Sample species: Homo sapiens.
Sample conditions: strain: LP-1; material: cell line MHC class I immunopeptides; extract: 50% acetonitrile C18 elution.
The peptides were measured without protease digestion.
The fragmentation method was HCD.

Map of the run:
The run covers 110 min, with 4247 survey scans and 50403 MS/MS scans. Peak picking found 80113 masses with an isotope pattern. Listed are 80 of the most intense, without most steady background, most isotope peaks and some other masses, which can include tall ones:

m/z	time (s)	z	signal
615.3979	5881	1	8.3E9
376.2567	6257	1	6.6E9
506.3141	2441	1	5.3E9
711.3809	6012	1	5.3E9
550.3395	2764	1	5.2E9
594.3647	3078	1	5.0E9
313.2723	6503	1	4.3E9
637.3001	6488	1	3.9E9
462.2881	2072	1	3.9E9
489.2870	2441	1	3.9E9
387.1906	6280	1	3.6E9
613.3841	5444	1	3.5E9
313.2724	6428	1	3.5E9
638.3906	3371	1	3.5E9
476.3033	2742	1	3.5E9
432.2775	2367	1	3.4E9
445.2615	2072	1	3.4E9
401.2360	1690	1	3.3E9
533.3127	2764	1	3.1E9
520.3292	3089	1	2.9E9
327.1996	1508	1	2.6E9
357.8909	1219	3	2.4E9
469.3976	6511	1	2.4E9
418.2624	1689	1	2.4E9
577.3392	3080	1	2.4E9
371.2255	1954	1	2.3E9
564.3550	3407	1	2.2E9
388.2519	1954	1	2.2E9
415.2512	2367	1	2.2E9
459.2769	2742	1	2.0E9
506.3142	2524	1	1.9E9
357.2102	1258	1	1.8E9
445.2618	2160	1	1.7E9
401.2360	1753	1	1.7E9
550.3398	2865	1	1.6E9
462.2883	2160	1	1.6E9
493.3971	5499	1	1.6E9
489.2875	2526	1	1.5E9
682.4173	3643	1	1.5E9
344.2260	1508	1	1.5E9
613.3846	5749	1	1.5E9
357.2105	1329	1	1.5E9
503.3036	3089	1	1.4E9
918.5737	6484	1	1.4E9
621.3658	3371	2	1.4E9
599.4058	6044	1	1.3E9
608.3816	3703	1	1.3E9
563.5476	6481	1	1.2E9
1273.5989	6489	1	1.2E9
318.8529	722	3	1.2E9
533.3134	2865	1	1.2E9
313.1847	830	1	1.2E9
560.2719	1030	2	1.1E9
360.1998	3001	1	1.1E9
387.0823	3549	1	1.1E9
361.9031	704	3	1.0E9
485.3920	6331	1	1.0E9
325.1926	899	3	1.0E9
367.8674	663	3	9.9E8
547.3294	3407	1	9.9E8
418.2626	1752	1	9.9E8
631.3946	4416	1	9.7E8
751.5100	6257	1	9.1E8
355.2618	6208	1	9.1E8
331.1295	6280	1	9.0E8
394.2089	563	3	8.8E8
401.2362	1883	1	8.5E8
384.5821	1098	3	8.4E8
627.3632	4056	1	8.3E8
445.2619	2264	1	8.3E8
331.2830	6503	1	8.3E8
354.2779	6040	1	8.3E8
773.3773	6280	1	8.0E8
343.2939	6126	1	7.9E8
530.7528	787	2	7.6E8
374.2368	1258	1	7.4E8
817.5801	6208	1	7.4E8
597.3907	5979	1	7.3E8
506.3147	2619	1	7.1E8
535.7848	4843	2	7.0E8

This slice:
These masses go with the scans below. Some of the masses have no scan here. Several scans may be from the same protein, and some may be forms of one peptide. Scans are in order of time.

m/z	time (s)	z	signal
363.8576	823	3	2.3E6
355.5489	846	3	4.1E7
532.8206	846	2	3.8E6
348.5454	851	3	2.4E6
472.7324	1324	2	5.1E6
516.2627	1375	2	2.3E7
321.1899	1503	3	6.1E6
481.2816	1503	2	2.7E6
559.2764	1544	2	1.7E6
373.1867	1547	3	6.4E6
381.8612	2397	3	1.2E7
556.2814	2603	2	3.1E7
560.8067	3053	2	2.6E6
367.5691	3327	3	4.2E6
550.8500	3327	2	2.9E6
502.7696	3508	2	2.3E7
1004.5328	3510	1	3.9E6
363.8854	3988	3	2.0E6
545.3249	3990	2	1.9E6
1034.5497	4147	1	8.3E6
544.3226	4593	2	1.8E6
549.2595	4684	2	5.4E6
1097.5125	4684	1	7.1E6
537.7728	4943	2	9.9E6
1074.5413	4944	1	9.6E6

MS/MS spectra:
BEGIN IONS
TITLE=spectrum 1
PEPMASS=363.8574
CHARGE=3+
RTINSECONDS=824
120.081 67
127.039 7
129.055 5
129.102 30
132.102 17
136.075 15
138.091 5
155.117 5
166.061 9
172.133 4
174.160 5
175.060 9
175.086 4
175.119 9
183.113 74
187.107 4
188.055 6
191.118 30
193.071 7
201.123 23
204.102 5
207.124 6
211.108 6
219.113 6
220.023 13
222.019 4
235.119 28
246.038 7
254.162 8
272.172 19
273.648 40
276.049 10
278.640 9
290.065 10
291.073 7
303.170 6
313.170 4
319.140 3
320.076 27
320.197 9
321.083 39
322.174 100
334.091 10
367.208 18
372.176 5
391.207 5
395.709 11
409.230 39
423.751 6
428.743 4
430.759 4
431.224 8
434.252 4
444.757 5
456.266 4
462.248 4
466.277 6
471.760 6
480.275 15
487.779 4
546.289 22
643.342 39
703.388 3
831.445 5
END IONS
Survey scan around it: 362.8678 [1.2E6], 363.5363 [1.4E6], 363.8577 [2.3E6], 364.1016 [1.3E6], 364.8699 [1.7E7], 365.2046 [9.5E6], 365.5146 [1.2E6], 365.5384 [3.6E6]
Peak labels: 175.119 y1+, 272.172 y2+, 409.230 y3+, 546.289 y4+, 273.648 y4++, 643.342 y5+, 322.174 y5++, 395.709 y6++, 431.224 y7++, 254.162 y2-H2O+, 211.108 b2-H2O+, 201.123 a2+, 191.118 int. AF-CO, 207.124 int. PH-CO, 219.113 int. AF, 235.119 int. PH, 372.176 int. PHH, 120.081 immonium F
Putative peptide: EVAFPHHPR (near certain, 99%)

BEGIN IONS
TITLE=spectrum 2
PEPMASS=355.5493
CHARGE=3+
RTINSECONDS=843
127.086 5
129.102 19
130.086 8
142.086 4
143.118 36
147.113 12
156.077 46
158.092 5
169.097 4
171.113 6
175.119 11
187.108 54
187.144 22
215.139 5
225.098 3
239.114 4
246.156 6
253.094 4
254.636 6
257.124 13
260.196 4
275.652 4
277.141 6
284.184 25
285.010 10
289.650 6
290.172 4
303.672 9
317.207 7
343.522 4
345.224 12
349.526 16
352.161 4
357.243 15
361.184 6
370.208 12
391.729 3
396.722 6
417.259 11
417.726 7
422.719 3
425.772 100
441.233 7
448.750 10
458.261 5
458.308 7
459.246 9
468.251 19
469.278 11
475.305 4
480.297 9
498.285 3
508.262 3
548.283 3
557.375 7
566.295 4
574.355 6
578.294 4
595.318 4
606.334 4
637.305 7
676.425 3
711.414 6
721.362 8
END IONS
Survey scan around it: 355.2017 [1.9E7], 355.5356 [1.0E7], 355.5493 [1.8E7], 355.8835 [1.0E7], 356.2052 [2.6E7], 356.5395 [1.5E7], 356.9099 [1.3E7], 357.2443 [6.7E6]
Peak labels: 175.119 y1+, 246.156 y2+, 345.224 y3+, 458.308 y4+, 557.375 y5+, 357.243 y6++, 425.772 y7++, 284.184 y7+++, 475.305 y8++, 317.207 y8+++, 352.161 b3+, 508.262 b4+, 254.636 b4++, 158.092 y1-NH3+, 417.259 y7-NH3++, 187.108 a2+
Putative peptide: DVHRVLVAR (near certain, 99%)
Looks chimeric with: KTLDHVLTH/3 at m/z 355.20, with 156.077 y1+, 257.124 y2+, 370.208 y3+, 458.261 b4+, 469.278 y4+, 595.318 b5+, 606.334 y5+, 721.362 y6+

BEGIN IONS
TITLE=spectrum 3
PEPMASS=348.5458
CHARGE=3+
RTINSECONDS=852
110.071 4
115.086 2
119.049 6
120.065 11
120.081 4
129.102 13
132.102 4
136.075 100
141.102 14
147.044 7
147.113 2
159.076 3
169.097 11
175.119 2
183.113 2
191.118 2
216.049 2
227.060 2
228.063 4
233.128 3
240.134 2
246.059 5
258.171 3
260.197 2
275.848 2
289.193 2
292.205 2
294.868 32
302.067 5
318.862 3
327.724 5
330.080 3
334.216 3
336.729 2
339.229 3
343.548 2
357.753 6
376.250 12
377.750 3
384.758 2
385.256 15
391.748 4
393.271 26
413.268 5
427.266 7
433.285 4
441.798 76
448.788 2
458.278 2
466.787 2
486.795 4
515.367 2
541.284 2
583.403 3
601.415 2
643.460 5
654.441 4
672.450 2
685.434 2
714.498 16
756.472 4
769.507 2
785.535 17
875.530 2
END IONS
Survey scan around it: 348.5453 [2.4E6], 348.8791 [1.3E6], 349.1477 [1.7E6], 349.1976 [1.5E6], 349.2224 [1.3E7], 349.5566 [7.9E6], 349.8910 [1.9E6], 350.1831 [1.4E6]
Peak labels: 120.065 y1+, 875.530 y8+, 486.795 y9++, 169.097 b2+, 427.266 b8++, 141.102 a2+
Putative peptide: APSKSRLLAT (very likely, 90%)
Looks chimeric with: YPAAKRVKL/3 at m/z 349.22, with 132.102 y1+, 260.197 y2+, 515.367 y4+, 643.460 y5+, 714.498 y6+, 785.535 y7+

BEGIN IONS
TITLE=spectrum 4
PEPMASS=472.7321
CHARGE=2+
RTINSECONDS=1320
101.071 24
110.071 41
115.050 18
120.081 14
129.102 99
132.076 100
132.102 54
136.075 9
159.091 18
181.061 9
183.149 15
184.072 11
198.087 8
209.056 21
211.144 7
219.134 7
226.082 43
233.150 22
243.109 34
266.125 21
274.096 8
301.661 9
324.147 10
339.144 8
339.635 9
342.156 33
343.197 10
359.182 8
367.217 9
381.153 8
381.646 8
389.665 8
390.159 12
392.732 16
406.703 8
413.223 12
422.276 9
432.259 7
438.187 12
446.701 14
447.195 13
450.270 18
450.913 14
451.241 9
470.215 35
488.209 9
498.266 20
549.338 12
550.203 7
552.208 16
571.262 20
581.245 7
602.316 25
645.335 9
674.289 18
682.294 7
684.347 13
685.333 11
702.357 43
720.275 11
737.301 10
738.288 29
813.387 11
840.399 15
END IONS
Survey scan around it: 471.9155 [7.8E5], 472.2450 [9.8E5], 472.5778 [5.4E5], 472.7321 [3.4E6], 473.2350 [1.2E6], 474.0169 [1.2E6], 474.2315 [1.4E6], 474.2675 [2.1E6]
Peak labels: 132.102 y1+, 233.150 y2+, 498.266 y4+, 645.335 y5+, 702.357 y6+, 243.109 b2+, 447.195 b4+, 343.197 y3-H2O+, 684.347 y6-H2O+, 685.333 y6-NH3+, 813.387 y7-NH3+, 406.703 y7-H2O++, 226.082 b2-NH3+, 342.156 int. GFH, 470.215 int. QGFH, 101.071 immonium Q, 110.071 immonium H, 120.081 immonium F
Putative peptide: NQGFHQTL (near certain, 99%)

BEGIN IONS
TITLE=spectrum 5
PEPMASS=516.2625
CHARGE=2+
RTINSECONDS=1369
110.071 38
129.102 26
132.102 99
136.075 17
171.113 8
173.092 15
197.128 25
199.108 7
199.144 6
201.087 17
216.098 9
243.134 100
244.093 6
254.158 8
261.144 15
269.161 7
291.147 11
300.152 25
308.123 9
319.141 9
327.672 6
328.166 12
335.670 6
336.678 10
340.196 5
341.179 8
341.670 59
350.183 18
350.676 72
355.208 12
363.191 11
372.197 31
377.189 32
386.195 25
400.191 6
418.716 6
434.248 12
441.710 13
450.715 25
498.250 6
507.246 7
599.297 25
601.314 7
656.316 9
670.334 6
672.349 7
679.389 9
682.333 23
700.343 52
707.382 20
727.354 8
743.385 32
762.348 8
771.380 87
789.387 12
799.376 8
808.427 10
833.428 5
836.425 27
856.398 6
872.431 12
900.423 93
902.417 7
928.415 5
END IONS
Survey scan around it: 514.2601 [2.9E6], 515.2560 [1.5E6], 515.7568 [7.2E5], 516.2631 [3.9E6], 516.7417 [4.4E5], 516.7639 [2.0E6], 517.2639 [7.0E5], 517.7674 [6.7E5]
Peak labels: 132.102 y1+, 261.144 y2+, 199.108 b2+, 355.208 b3+, 599.297 b5+, 300.152 b5++, 700.343 b6+, 350.676 b6++, 771.380 b7+, 386.195 b7++, 900.423 b8+, 450.715 b8++, 243.134 y2-H2O+, 434.248 b4-H2O+, 291.147 b5-H2O++, 682.333 b6-H2O+, 341.670 b6-H2O++, 707.382 b7-CH4SO+, 377.189 b7-H2O++, 836.425 b8-CH4SO+, 441.710 b8-H2O++, 171.113 a2+, 672.349 a6+, 743.385 a7+, 872.431 a8+, 173.092 int. TA, 201.087 int. AE, 498.250 int. PRPM[Oxidation], 670.334 int. PRPM[Oxidation]TA
Putative peptide: TPRPM[Oxidation]TAEL (near certain, 99%)

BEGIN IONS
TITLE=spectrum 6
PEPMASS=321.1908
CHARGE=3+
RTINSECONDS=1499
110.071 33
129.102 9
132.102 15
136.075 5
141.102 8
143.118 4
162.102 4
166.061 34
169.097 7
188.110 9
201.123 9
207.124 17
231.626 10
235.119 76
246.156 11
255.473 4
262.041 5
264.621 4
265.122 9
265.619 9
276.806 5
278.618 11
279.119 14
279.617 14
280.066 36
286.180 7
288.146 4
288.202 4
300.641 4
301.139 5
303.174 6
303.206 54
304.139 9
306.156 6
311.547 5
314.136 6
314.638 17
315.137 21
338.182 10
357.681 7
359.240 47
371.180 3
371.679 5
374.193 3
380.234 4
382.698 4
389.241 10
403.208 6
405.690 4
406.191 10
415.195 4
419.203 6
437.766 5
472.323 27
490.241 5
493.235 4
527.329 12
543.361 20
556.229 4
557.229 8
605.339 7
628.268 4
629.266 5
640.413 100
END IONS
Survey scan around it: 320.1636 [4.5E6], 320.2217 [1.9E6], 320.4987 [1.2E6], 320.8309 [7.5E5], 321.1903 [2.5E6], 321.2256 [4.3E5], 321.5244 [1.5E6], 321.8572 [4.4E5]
Peak labels: 132.102 y1+, 288.202 y2+, 359.240 y3+, 472.323 y4+, 543.361 y5+, 640.413 y6+, 389.241 y7++, 437.766 y8++, 419.203 b4+, 490.241 b5+, 304.139 b3-H2O+, 306.156 int. HPA, 403.208 int. PHPA, 110.071 immonium H
Putative peptide: SPHPAIARL (near certain, 99%)

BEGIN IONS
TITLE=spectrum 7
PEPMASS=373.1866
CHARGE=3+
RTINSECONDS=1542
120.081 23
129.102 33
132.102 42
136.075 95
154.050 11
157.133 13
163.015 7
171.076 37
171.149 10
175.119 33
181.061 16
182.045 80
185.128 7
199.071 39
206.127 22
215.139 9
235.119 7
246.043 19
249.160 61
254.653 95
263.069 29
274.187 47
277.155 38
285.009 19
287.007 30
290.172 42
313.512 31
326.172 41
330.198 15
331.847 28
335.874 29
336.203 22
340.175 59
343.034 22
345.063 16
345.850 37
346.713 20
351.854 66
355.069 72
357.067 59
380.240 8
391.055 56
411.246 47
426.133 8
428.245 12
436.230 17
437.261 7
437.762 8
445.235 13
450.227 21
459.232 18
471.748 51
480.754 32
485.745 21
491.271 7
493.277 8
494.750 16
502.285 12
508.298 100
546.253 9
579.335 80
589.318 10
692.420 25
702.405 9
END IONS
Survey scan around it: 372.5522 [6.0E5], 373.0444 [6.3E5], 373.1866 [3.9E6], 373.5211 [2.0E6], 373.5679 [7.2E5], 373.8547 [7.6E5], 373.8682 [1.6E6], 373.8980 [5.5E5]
Peak labels: 175.119 y1+, 274.187 y2+, 411.246 y3+, 206.127 y3++, 508.298 y4+, 254.653 y4++, 579.335 y5+, 290.172 y5++, 692.420 y6+, 346.713 y6++, 428.245 y7++, 263.069 b2+, 426.133 b3+, 491.271 y4-NH3+, 199.071 b2-CH4SO+, 546.253 b5-CH4SO+, 351.854 precursor-CH4SO+++, 136.075 immonium Y
Putative peptide: DM[Oxidation]YLAPHVR (near certain, 99%)

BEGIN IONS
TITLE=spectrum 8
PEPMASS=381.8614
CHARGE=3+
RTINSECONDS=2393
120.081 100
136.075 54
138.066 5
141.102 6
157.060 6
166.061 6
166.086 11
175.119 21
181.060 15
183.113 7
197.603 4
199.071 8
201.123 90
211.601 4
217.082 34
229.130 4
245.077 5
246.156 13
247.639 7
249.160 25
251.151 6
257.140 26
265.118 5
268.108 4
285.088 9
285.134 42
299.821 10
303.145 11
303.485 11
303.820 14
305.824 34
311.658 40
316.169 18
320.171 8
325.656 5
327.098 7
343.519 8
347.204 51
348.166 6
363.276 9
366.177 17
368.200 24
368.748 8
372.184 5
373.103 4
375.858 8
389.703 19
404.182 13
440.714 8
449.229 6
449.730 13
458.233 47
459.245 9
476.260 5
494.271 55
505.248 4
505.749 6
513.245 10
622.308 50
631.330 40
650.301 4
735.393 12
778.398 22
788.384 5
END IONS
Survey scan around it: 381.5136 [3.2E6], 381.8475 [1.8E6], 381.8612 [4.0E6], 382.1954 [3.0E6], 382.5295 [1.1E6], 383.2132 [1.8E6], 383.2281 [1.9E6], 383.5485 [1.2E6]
Peak labels: 175.119 y1+, 246.156 y2+, 347.204 y3+, 494.271 y4+, 247.639 y4++, 631.330 y5+, 316.169 y5++, 778.398 y6+, 389.703 y6++, 458.233 y7++, 305.824 y7+++, 343.519 y8+++, 366.177 b3+, 513.245 b4+, 650.301 b5+, 325.656 b5++, 229.130 y2-NH3+, 476.260 y4-H2O+, 449.229 y7-H2O++, 348.166 b3-H2O+, 201.123 a2+, 622.308 a5+, 375.858 precursor-H2O+++, 251.151 int. LH, 257.140 int. HF-CO, 285.134 int. HF, 120.081 immonium F
Putative peptide: DLHFHFTAR (near certain, 99%)

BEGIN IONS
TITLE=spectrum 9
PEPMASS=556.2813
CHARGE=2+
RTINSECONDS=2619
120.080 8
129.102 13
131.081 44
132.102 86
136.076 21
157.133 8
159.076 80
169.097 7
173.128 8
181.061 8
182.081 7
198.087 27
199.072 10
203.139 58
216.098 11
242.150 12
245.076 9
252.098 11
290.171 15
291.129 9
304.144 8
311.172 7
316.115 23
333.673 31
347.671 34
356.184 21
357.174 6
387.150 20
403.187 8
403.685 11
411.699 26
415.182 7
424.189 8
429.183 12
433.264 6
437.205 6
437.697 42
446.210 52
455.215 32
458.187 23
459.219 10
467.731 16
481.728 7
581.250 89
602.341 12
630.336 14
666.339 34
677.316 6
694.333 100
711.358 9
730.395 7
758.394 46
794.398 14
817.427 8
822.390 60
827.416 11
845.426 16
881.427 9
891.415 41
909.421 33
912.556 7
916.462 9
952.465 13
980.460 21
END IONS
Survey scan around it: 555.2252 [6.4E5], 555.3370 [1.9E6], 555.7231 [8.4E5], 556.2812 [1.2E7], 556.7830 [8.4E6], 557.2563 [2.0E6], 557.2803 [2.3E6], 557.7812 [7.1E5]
Peak labels: 132.102 y1+, 203.139 y2+, 290.171 y3+, 304.144 b2+, 581.250 b4+, 291.129 b4++, 694.333 b5+, 347.671 b5++, 822.390 b6+, 411.699 b6++, 909.421 b7+, 455.215 b7++, 980.460 b8+, 630.336 b5-CH4SO+, 758.394 b6-CH4SO+, 403.187 b6-NH3++, 845.426 b7-CH4SO+, 891.415 b7-H2O+, 446.210 b7-H2O++, 916.462 b8-CH4SO+, 481.728 b8-H2O++, 666.339 a5+, 794.398 a6+, 881.427 a7+, 952.465 a8+, 131.081 int. SA-CO, 159.076 int. SA, 198.087 int. QS-H2O, 216.098 int. QS, 242.150 int. LQ, 136.076 immonium Y
Putative peptide: M[Oxidation]RYNLQSAL (near certain, 99%)

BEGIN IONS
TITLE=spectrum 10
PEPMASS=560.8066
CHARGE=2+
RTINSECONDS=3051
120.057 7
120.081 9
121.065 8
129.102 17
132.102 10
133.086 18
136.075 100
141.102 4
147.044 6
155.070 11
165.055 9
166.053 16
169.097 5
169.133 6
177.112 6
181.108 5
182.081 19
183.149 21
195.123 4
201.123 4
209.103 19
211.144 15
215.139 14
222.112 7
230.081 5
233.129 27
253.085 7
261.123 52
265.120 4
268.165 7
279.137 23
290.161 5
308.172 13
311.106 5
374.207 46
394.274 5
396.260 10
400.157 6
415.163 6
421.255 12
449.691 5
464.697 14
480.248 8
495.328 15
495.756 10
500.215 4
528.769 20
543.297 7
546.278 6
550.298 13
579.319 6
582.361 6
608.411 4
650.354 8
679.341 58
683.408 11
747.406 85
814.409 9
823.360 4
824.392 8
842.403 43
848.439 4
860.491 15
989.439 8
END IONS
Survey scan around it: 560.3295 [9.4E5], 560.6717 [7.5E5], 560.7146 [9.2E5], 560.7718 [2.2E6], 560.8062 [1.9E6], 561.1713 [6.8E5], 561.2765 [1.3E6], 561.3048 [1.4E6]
Peak labels: 166.053 y1+, 253.085 y2+, 480.248 y4+, 579.319 y5+, 290.161 y5++, 650.354 y6+, 747.406 y7+, 860.491 y8+, 261.123 b2+, 374.207 b3+, 683.408 y7-CH4SO+, 233.129 a2+, 268.165 int. PAV, 396.260 int. PAVK, 495.328 int. PAVKV, 582.361 int. PAVKVS, 136.075 immonium Y
Putative peptide: YPLPAVKVSM[Oxidation] (near certain, 99%)

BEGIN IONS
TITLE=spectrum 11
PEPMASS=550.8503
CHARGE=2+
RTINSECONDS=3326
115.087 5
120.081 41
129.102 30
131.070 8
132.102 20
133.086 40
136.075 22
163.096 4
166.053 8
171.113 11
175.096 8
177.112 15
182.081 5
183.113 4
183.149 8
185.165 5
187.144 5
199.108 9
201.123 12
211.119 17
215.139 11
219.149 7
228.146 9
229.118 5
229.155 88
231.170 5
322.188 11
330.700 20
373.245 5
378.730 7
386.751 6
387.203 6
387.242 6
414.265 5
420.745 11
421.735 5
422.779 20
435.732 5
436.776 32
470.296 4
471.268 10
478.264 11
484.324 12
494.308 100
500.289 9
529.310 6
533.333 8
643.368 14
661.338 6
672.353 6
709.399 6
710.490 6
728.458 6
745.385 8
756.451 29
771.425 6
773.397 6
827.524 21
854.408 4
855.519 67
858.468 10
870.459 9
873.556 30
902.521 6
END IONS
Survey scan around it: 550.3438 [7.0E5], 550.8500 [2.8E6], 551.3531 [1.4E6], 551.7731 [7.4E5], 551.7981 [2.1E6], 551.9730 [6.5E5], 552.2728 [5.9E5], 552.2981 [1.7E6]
Peak labels: 132.102 y1+, 229.155 y2+, 710.490 y6+, 873.556 y7+, 228.146 b2+, 330.700 b5++, 387.242 b6++, 436.776 b7++, 211.119 b2-NH3+, 643.368 b5-NH3+, 322.188 b5-NH3++, 756.451 b6-NH3+, 378.730 b6-NH3++, 855.519 b7-NH3+, 136.075 immonium Y
Putative peptide: ARYIRIVPL (near certain, 99%)

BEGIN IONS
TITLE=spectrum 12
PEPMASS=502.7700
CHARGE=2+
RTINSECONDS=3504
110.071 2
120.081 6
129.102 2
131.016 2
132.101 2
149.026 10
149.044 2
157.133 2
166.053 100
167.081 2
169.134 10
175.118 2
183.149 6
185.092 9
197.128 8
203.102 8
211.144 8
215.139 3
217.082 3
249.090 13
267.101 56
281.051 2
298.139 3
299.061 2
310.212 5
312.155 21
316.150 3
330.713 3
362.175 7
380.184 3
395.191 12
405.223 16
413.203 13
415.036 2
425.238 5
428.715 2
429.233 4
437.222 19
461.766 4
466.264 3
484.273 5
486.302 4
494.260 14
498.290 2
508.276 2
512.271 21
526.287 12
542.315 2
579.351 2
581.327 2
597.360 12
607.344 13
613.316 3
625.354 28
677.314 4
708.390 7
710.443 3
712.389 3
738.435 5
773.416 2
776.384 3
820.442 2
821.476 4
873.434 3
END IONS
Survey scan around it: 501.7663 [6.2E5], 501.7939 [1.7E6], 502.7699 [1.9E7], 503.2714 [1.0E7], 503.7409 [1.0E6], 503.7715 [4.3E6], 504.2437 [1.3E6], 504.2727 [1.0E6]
Peak labels: 166.053 y1+, 267.101 y2+, 380.184 y3+, 211.144 b2+, 310.212 b3+, 425.238 b4+, 526.287 b5+, 625.354 b6+, 738.435 b7+, 203.102 y2-CH4SO+, 249.090 y2-H2O+, 362.175 y3-H2O+, 677.314 y6-H2O+, 776.384 y7-H2O+, 873.434 y8-H2O+, 508.276 b5-H2O+, 607.344 b6-H2O+, 821.476 b8-H2O+, 183.149 a2+, 498.290 a5+, 597.360 a6+, 710.443 a7+, 494.260 precursor-NH3++, 169.134 int. PV-CO, 197.128 int. PV, 215.139 int. LT, 217.082 int. DT, 298.139 int. VDT-H2O, 312.155 int. PVD, 316.150 int. VDT, 413.203 int. PVDT, 429.233 int. DTVL, 512.271 int. PVDTV
Putative peptide: IPVDTVLTM[Oxidation] (near certain, 99%)

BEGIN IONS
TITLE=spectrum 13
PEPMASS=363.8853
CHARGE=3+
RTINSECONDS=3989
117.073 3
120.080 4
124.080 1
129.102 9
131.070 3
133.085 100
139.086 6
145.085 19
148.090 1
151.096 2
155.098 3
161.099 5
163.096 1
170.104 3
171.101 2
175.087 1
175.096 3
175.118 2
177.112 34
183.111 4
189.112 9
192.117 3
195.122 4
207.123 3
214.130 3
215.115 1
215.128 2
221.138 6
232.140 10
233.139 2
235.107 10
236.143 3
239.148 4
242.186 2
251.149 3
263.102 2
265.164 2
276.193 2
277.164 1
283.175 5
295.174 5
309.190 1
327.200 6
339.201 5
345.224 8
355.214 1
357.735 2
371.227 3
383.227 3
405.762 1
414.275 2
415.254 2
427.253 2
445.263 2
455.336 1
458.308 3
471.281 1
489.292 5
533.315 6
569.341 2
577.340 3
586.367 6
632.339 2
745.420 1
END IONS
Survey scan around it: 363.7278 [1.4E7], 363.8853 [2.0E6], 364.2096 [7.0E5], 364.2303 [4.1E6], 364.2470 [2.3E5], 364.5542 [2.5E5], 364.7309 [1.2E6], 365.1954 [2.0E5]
Peak labels: 175.118 y1+, 232.140 y2+, 345.224 y3+, 458.308 y4+, 586.367 y5+, 357.735 y6++, 414.275 y7++, 263.102 b2+, 632.339 b5+, 745.420 b6+, 214.130 y2-H2O+, 215.115 y2-NH3+, 569.341 y5-NH3+, 405.762 y7-NH3++, 235.107 a2+, 120.080 immonium F
Putative peptide: DFLKQIIGR (near certain, 99%)

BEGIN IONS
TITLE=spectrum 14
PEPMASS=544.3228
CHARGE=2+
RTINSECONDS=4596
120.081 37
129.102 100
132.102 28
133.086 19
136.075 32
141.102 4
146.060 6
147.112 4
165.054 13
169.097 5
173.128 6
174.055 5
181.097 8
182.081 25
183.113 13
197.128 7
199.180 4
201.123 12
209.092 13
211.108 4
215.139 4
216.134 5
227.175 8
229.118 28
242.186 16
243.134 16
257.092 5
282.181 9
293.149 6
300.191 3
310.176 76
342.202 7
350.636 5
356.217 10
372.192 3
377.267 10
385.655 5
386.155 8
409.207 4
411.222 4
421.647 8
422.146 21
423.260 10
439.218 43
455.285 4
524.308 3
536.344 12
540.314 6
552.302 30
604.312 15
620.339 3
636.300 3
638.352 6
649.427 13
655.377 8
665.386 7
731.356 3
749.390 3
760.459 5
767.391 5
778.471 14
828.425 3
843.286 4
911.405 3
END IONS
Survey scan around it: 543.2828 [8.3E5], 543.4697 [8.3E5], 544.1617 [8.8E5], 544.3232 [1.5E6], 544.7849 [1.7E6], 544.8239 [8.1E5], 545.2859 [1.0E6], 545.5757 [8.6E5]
Peak labels: 132.102 y1+, 423.260 y3+, 536.344 y4+, 649.427 y5+, 211.108 b2+, 439.218 b4+, 552.302 b5+, 665.386 b6+, 183.113 a2+, 411.222 a4+, 524.308 a5+, 342.202 int. LDL, 455.285 int. LDLL, 136.075 immonium Y
Putative peptide: [Gln->pyro-Glu]-QVLDLLKYL (near certain, 99%)

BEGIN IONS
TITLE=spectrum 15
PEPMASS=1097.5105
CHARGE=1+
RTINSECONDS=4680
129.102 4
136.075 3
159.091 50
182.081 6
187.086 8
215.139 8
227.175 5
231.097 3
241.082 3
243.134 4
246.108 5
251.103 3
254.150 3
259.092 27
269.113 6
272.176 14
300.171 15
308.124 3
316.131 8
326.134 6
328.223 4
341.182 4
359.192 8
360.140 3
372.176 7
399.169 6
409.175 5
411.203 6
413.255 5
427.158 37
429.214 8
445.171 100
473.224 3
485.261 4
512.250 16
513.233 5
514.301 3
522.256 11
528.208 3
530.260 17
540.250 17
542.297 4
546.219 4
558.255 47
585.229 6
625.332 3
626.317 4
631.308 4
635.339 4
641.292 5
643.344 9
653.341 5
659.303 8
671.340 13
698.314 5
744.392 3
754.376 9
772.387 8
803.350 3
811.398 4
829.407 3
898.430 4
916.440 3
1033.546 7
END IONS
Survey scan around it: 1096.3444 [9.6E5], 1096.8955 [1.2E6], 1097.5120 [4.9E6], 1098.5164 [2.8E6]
Peak labels: 182.081 y1+, 269.113 y2+, 326.134 y3+, 259.092 b2+, 445.171 b3+, 558.255 b4+, 671.340 b5+, 772.387 b6+, 829.407 b7+, 916.440 b8+, 251.103 y2-H2O+, 308.124 y3-H2O+, 409.175 y4-H2O+, 522.256 y5-H2O+, 635.339 y6-H2O+, 540.250 b4-H2O+, 754.376 b6-H2O+, 811.398 b7-H2O+, 898.430 b8-H2O+, 231.097 a2+, 530.260 a4+, 643.344 a5+, 744.392 a6+, 215.139 int. LT, 227.175 int. IL, 246.108 int. TGS, 272.176 int. WI-CO, 300.171 int. WI, 316.131 int. EW, 328.223 int. ILT, 359.192 int. LTGS, 411.203 int. EWI-H2O, 413.255 int. WIL, 429.214 int. EWI, 514.301 int. WILT, 542.297 int. EWIL, 136.075 immonium Y, 159.091 immonium W
Putative peptide: EEWILTGSY (near certain, 99%)

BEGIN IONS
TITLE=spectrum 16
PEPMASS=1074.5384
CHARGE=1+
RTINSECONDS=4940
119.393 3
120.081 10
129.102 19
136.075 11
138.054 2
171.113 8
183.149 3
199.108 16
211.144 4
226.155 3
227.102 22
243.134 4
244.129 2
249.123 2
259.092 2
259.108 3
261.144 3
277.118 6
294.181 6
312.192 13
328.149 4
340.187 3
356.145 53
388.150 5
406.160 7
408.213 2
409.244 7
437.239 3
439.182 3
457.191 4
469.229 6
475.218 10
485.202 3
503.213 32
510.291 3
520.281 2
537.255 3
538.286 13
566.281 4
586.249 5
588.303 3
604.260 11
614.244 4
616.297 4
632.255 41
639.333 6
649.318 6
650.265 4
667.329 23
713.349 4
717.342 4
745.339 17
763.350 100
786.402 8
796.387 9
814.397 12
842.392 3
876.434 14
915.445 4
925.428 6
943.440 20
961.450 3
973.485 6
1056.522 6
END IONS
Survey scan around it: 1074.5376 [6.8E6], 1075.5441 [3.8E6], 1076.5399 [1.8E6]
Peak labels: 261.144 y2+, 408.213 y3+, 537.255 y4+, 763.350 y6+, 876.434 y7+, 973.485 y8+, 199.108 b2+, 312.192 b3+, 409.244 b4+, 538.286 b5+, 667.329 b6+, 814.397 b7+, 943.440 b8+, 243.134 y2-H2O+, 745.339 y6-H2O+, 520.281 b5-H2O+, 649.318 b6-H2O+, 796.387 b7-H2O+, 925.428 b8-H2O+, 171.113 a2+, 510.291 a5+, 639.333 a6+, 786.402 a7+, 915.445 a8+, 1056.522 precursor-H2O+, 183.149 int. PL-CO, 211.144 int. PL, 227.102 int. PE, 249.123 int. EF-CO, 259.092 int. EE, 259.108 int. EF-H2O, 277.118 int. EF, 340.187 int. LPE, 356.145 int. PEE, 388.150 int. EEF-H2O, 406.160 int. EEF, 437.239 int. PLPE, 469.229 int. LPEE, 503.213 int. PEEF, 566.281 int. PLPEE, 632.255 int. PEEFE, 713.349 int. PLPEEF, 120.081 immonium F
Putative peptide: TPLPEEFEL (near certain, 99%)

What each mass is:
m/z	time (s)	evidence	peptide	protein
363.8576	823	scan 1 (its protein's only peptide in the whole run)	EVAFPHHPR	ZNF446 (rests on one peptide)
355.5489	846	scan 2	DVHRVLVAR	ATM
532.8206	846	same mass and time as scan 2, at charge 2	DVHRVLVAR	ATM
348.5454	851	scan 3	APSKSRLLAT	C4A (or a close relative)
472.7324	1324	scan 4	NQGFHQTL	NUGGC
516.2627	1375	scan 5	TPRPM[Oxidation]TAEL	CNTNAP1
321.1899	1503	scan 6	SPHPAIARL	C4A (or a close relative)
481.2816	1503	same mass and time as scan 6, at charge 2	SPHPAIARL	C4A (or a close relative)
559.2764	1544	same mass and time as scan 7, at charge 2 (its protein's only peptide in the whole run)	DM[Oxidation]YLAPHVR	GPS1 (rests on one peptide)
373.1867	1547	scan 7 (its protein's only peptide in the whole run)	DM[Oxidation]YLAPHVR	GPS1 (rests on one peptide)
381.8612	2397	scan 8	DLHFHFTAR	CNTNAP1
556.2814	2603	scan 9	M[Oxidation]RYNLQSAL	CNTNAP1
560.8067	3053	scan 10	YPLPAVKVSM[Oxidation]	SMG7
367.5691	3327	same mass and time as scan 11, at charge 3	ARYIRIVPL	CNTNAP1
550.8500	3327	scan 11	ARYIRIVPL	CNTNAP1
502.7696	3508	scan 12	IPVDTVLTM[Oxidation]	FBH1
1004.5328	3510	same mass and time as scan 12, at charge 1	IPVDTVLTM[Oxidation]	FBH1
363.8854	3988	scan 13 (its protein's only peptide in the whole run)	DFLKQIIGR	LSM6 (rests on one peptide)
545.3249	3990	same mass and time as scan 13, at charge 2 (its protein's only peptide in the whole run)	DFLKQIIGR	LSM6 (rests on one peptide)
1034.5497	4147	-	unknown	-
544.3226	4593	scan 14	[Gln->pyro-Glu]-QVLDLLKYL	ATM
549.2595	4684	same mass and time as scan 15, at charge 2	EEWILTGSY	WDR12
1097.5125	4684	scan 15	EEWILTGSY	WDR12
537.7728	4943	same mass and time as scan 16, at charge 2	TPLPEEFEL	SMG7
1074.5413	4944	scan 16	TPLPEEFEL	SMG7

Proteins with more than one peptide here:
- Scans 2 and 14: 2 peptides of Serine-protein kinase ATM (ATM, Q13315). These scans cover residues 181-189 and 1537-1545 of its 3056 residues.
- Scans 3 and 6: 2 peptides of Complement C4-A (C4A, P0C0L4). These scans cover residues 452-460 and 1572-1581 of its 1744 residues. Each could also come from a close relative.
- Scans 5, 8, 9 and 11: 4 peptides of Contactin-associated protein 1 (CNTNAP1, P78357). These scans cover residues 136-151, 1009-1017 and 1227-1235 of its 1384 residues.
- Scans 10 and 16: 2 peptides of Nonsense-mediated mRNA decay factor SMG7 (SMG7, Q92540). These scans cover residues 359-368 and 413-421 of its 1137 residues.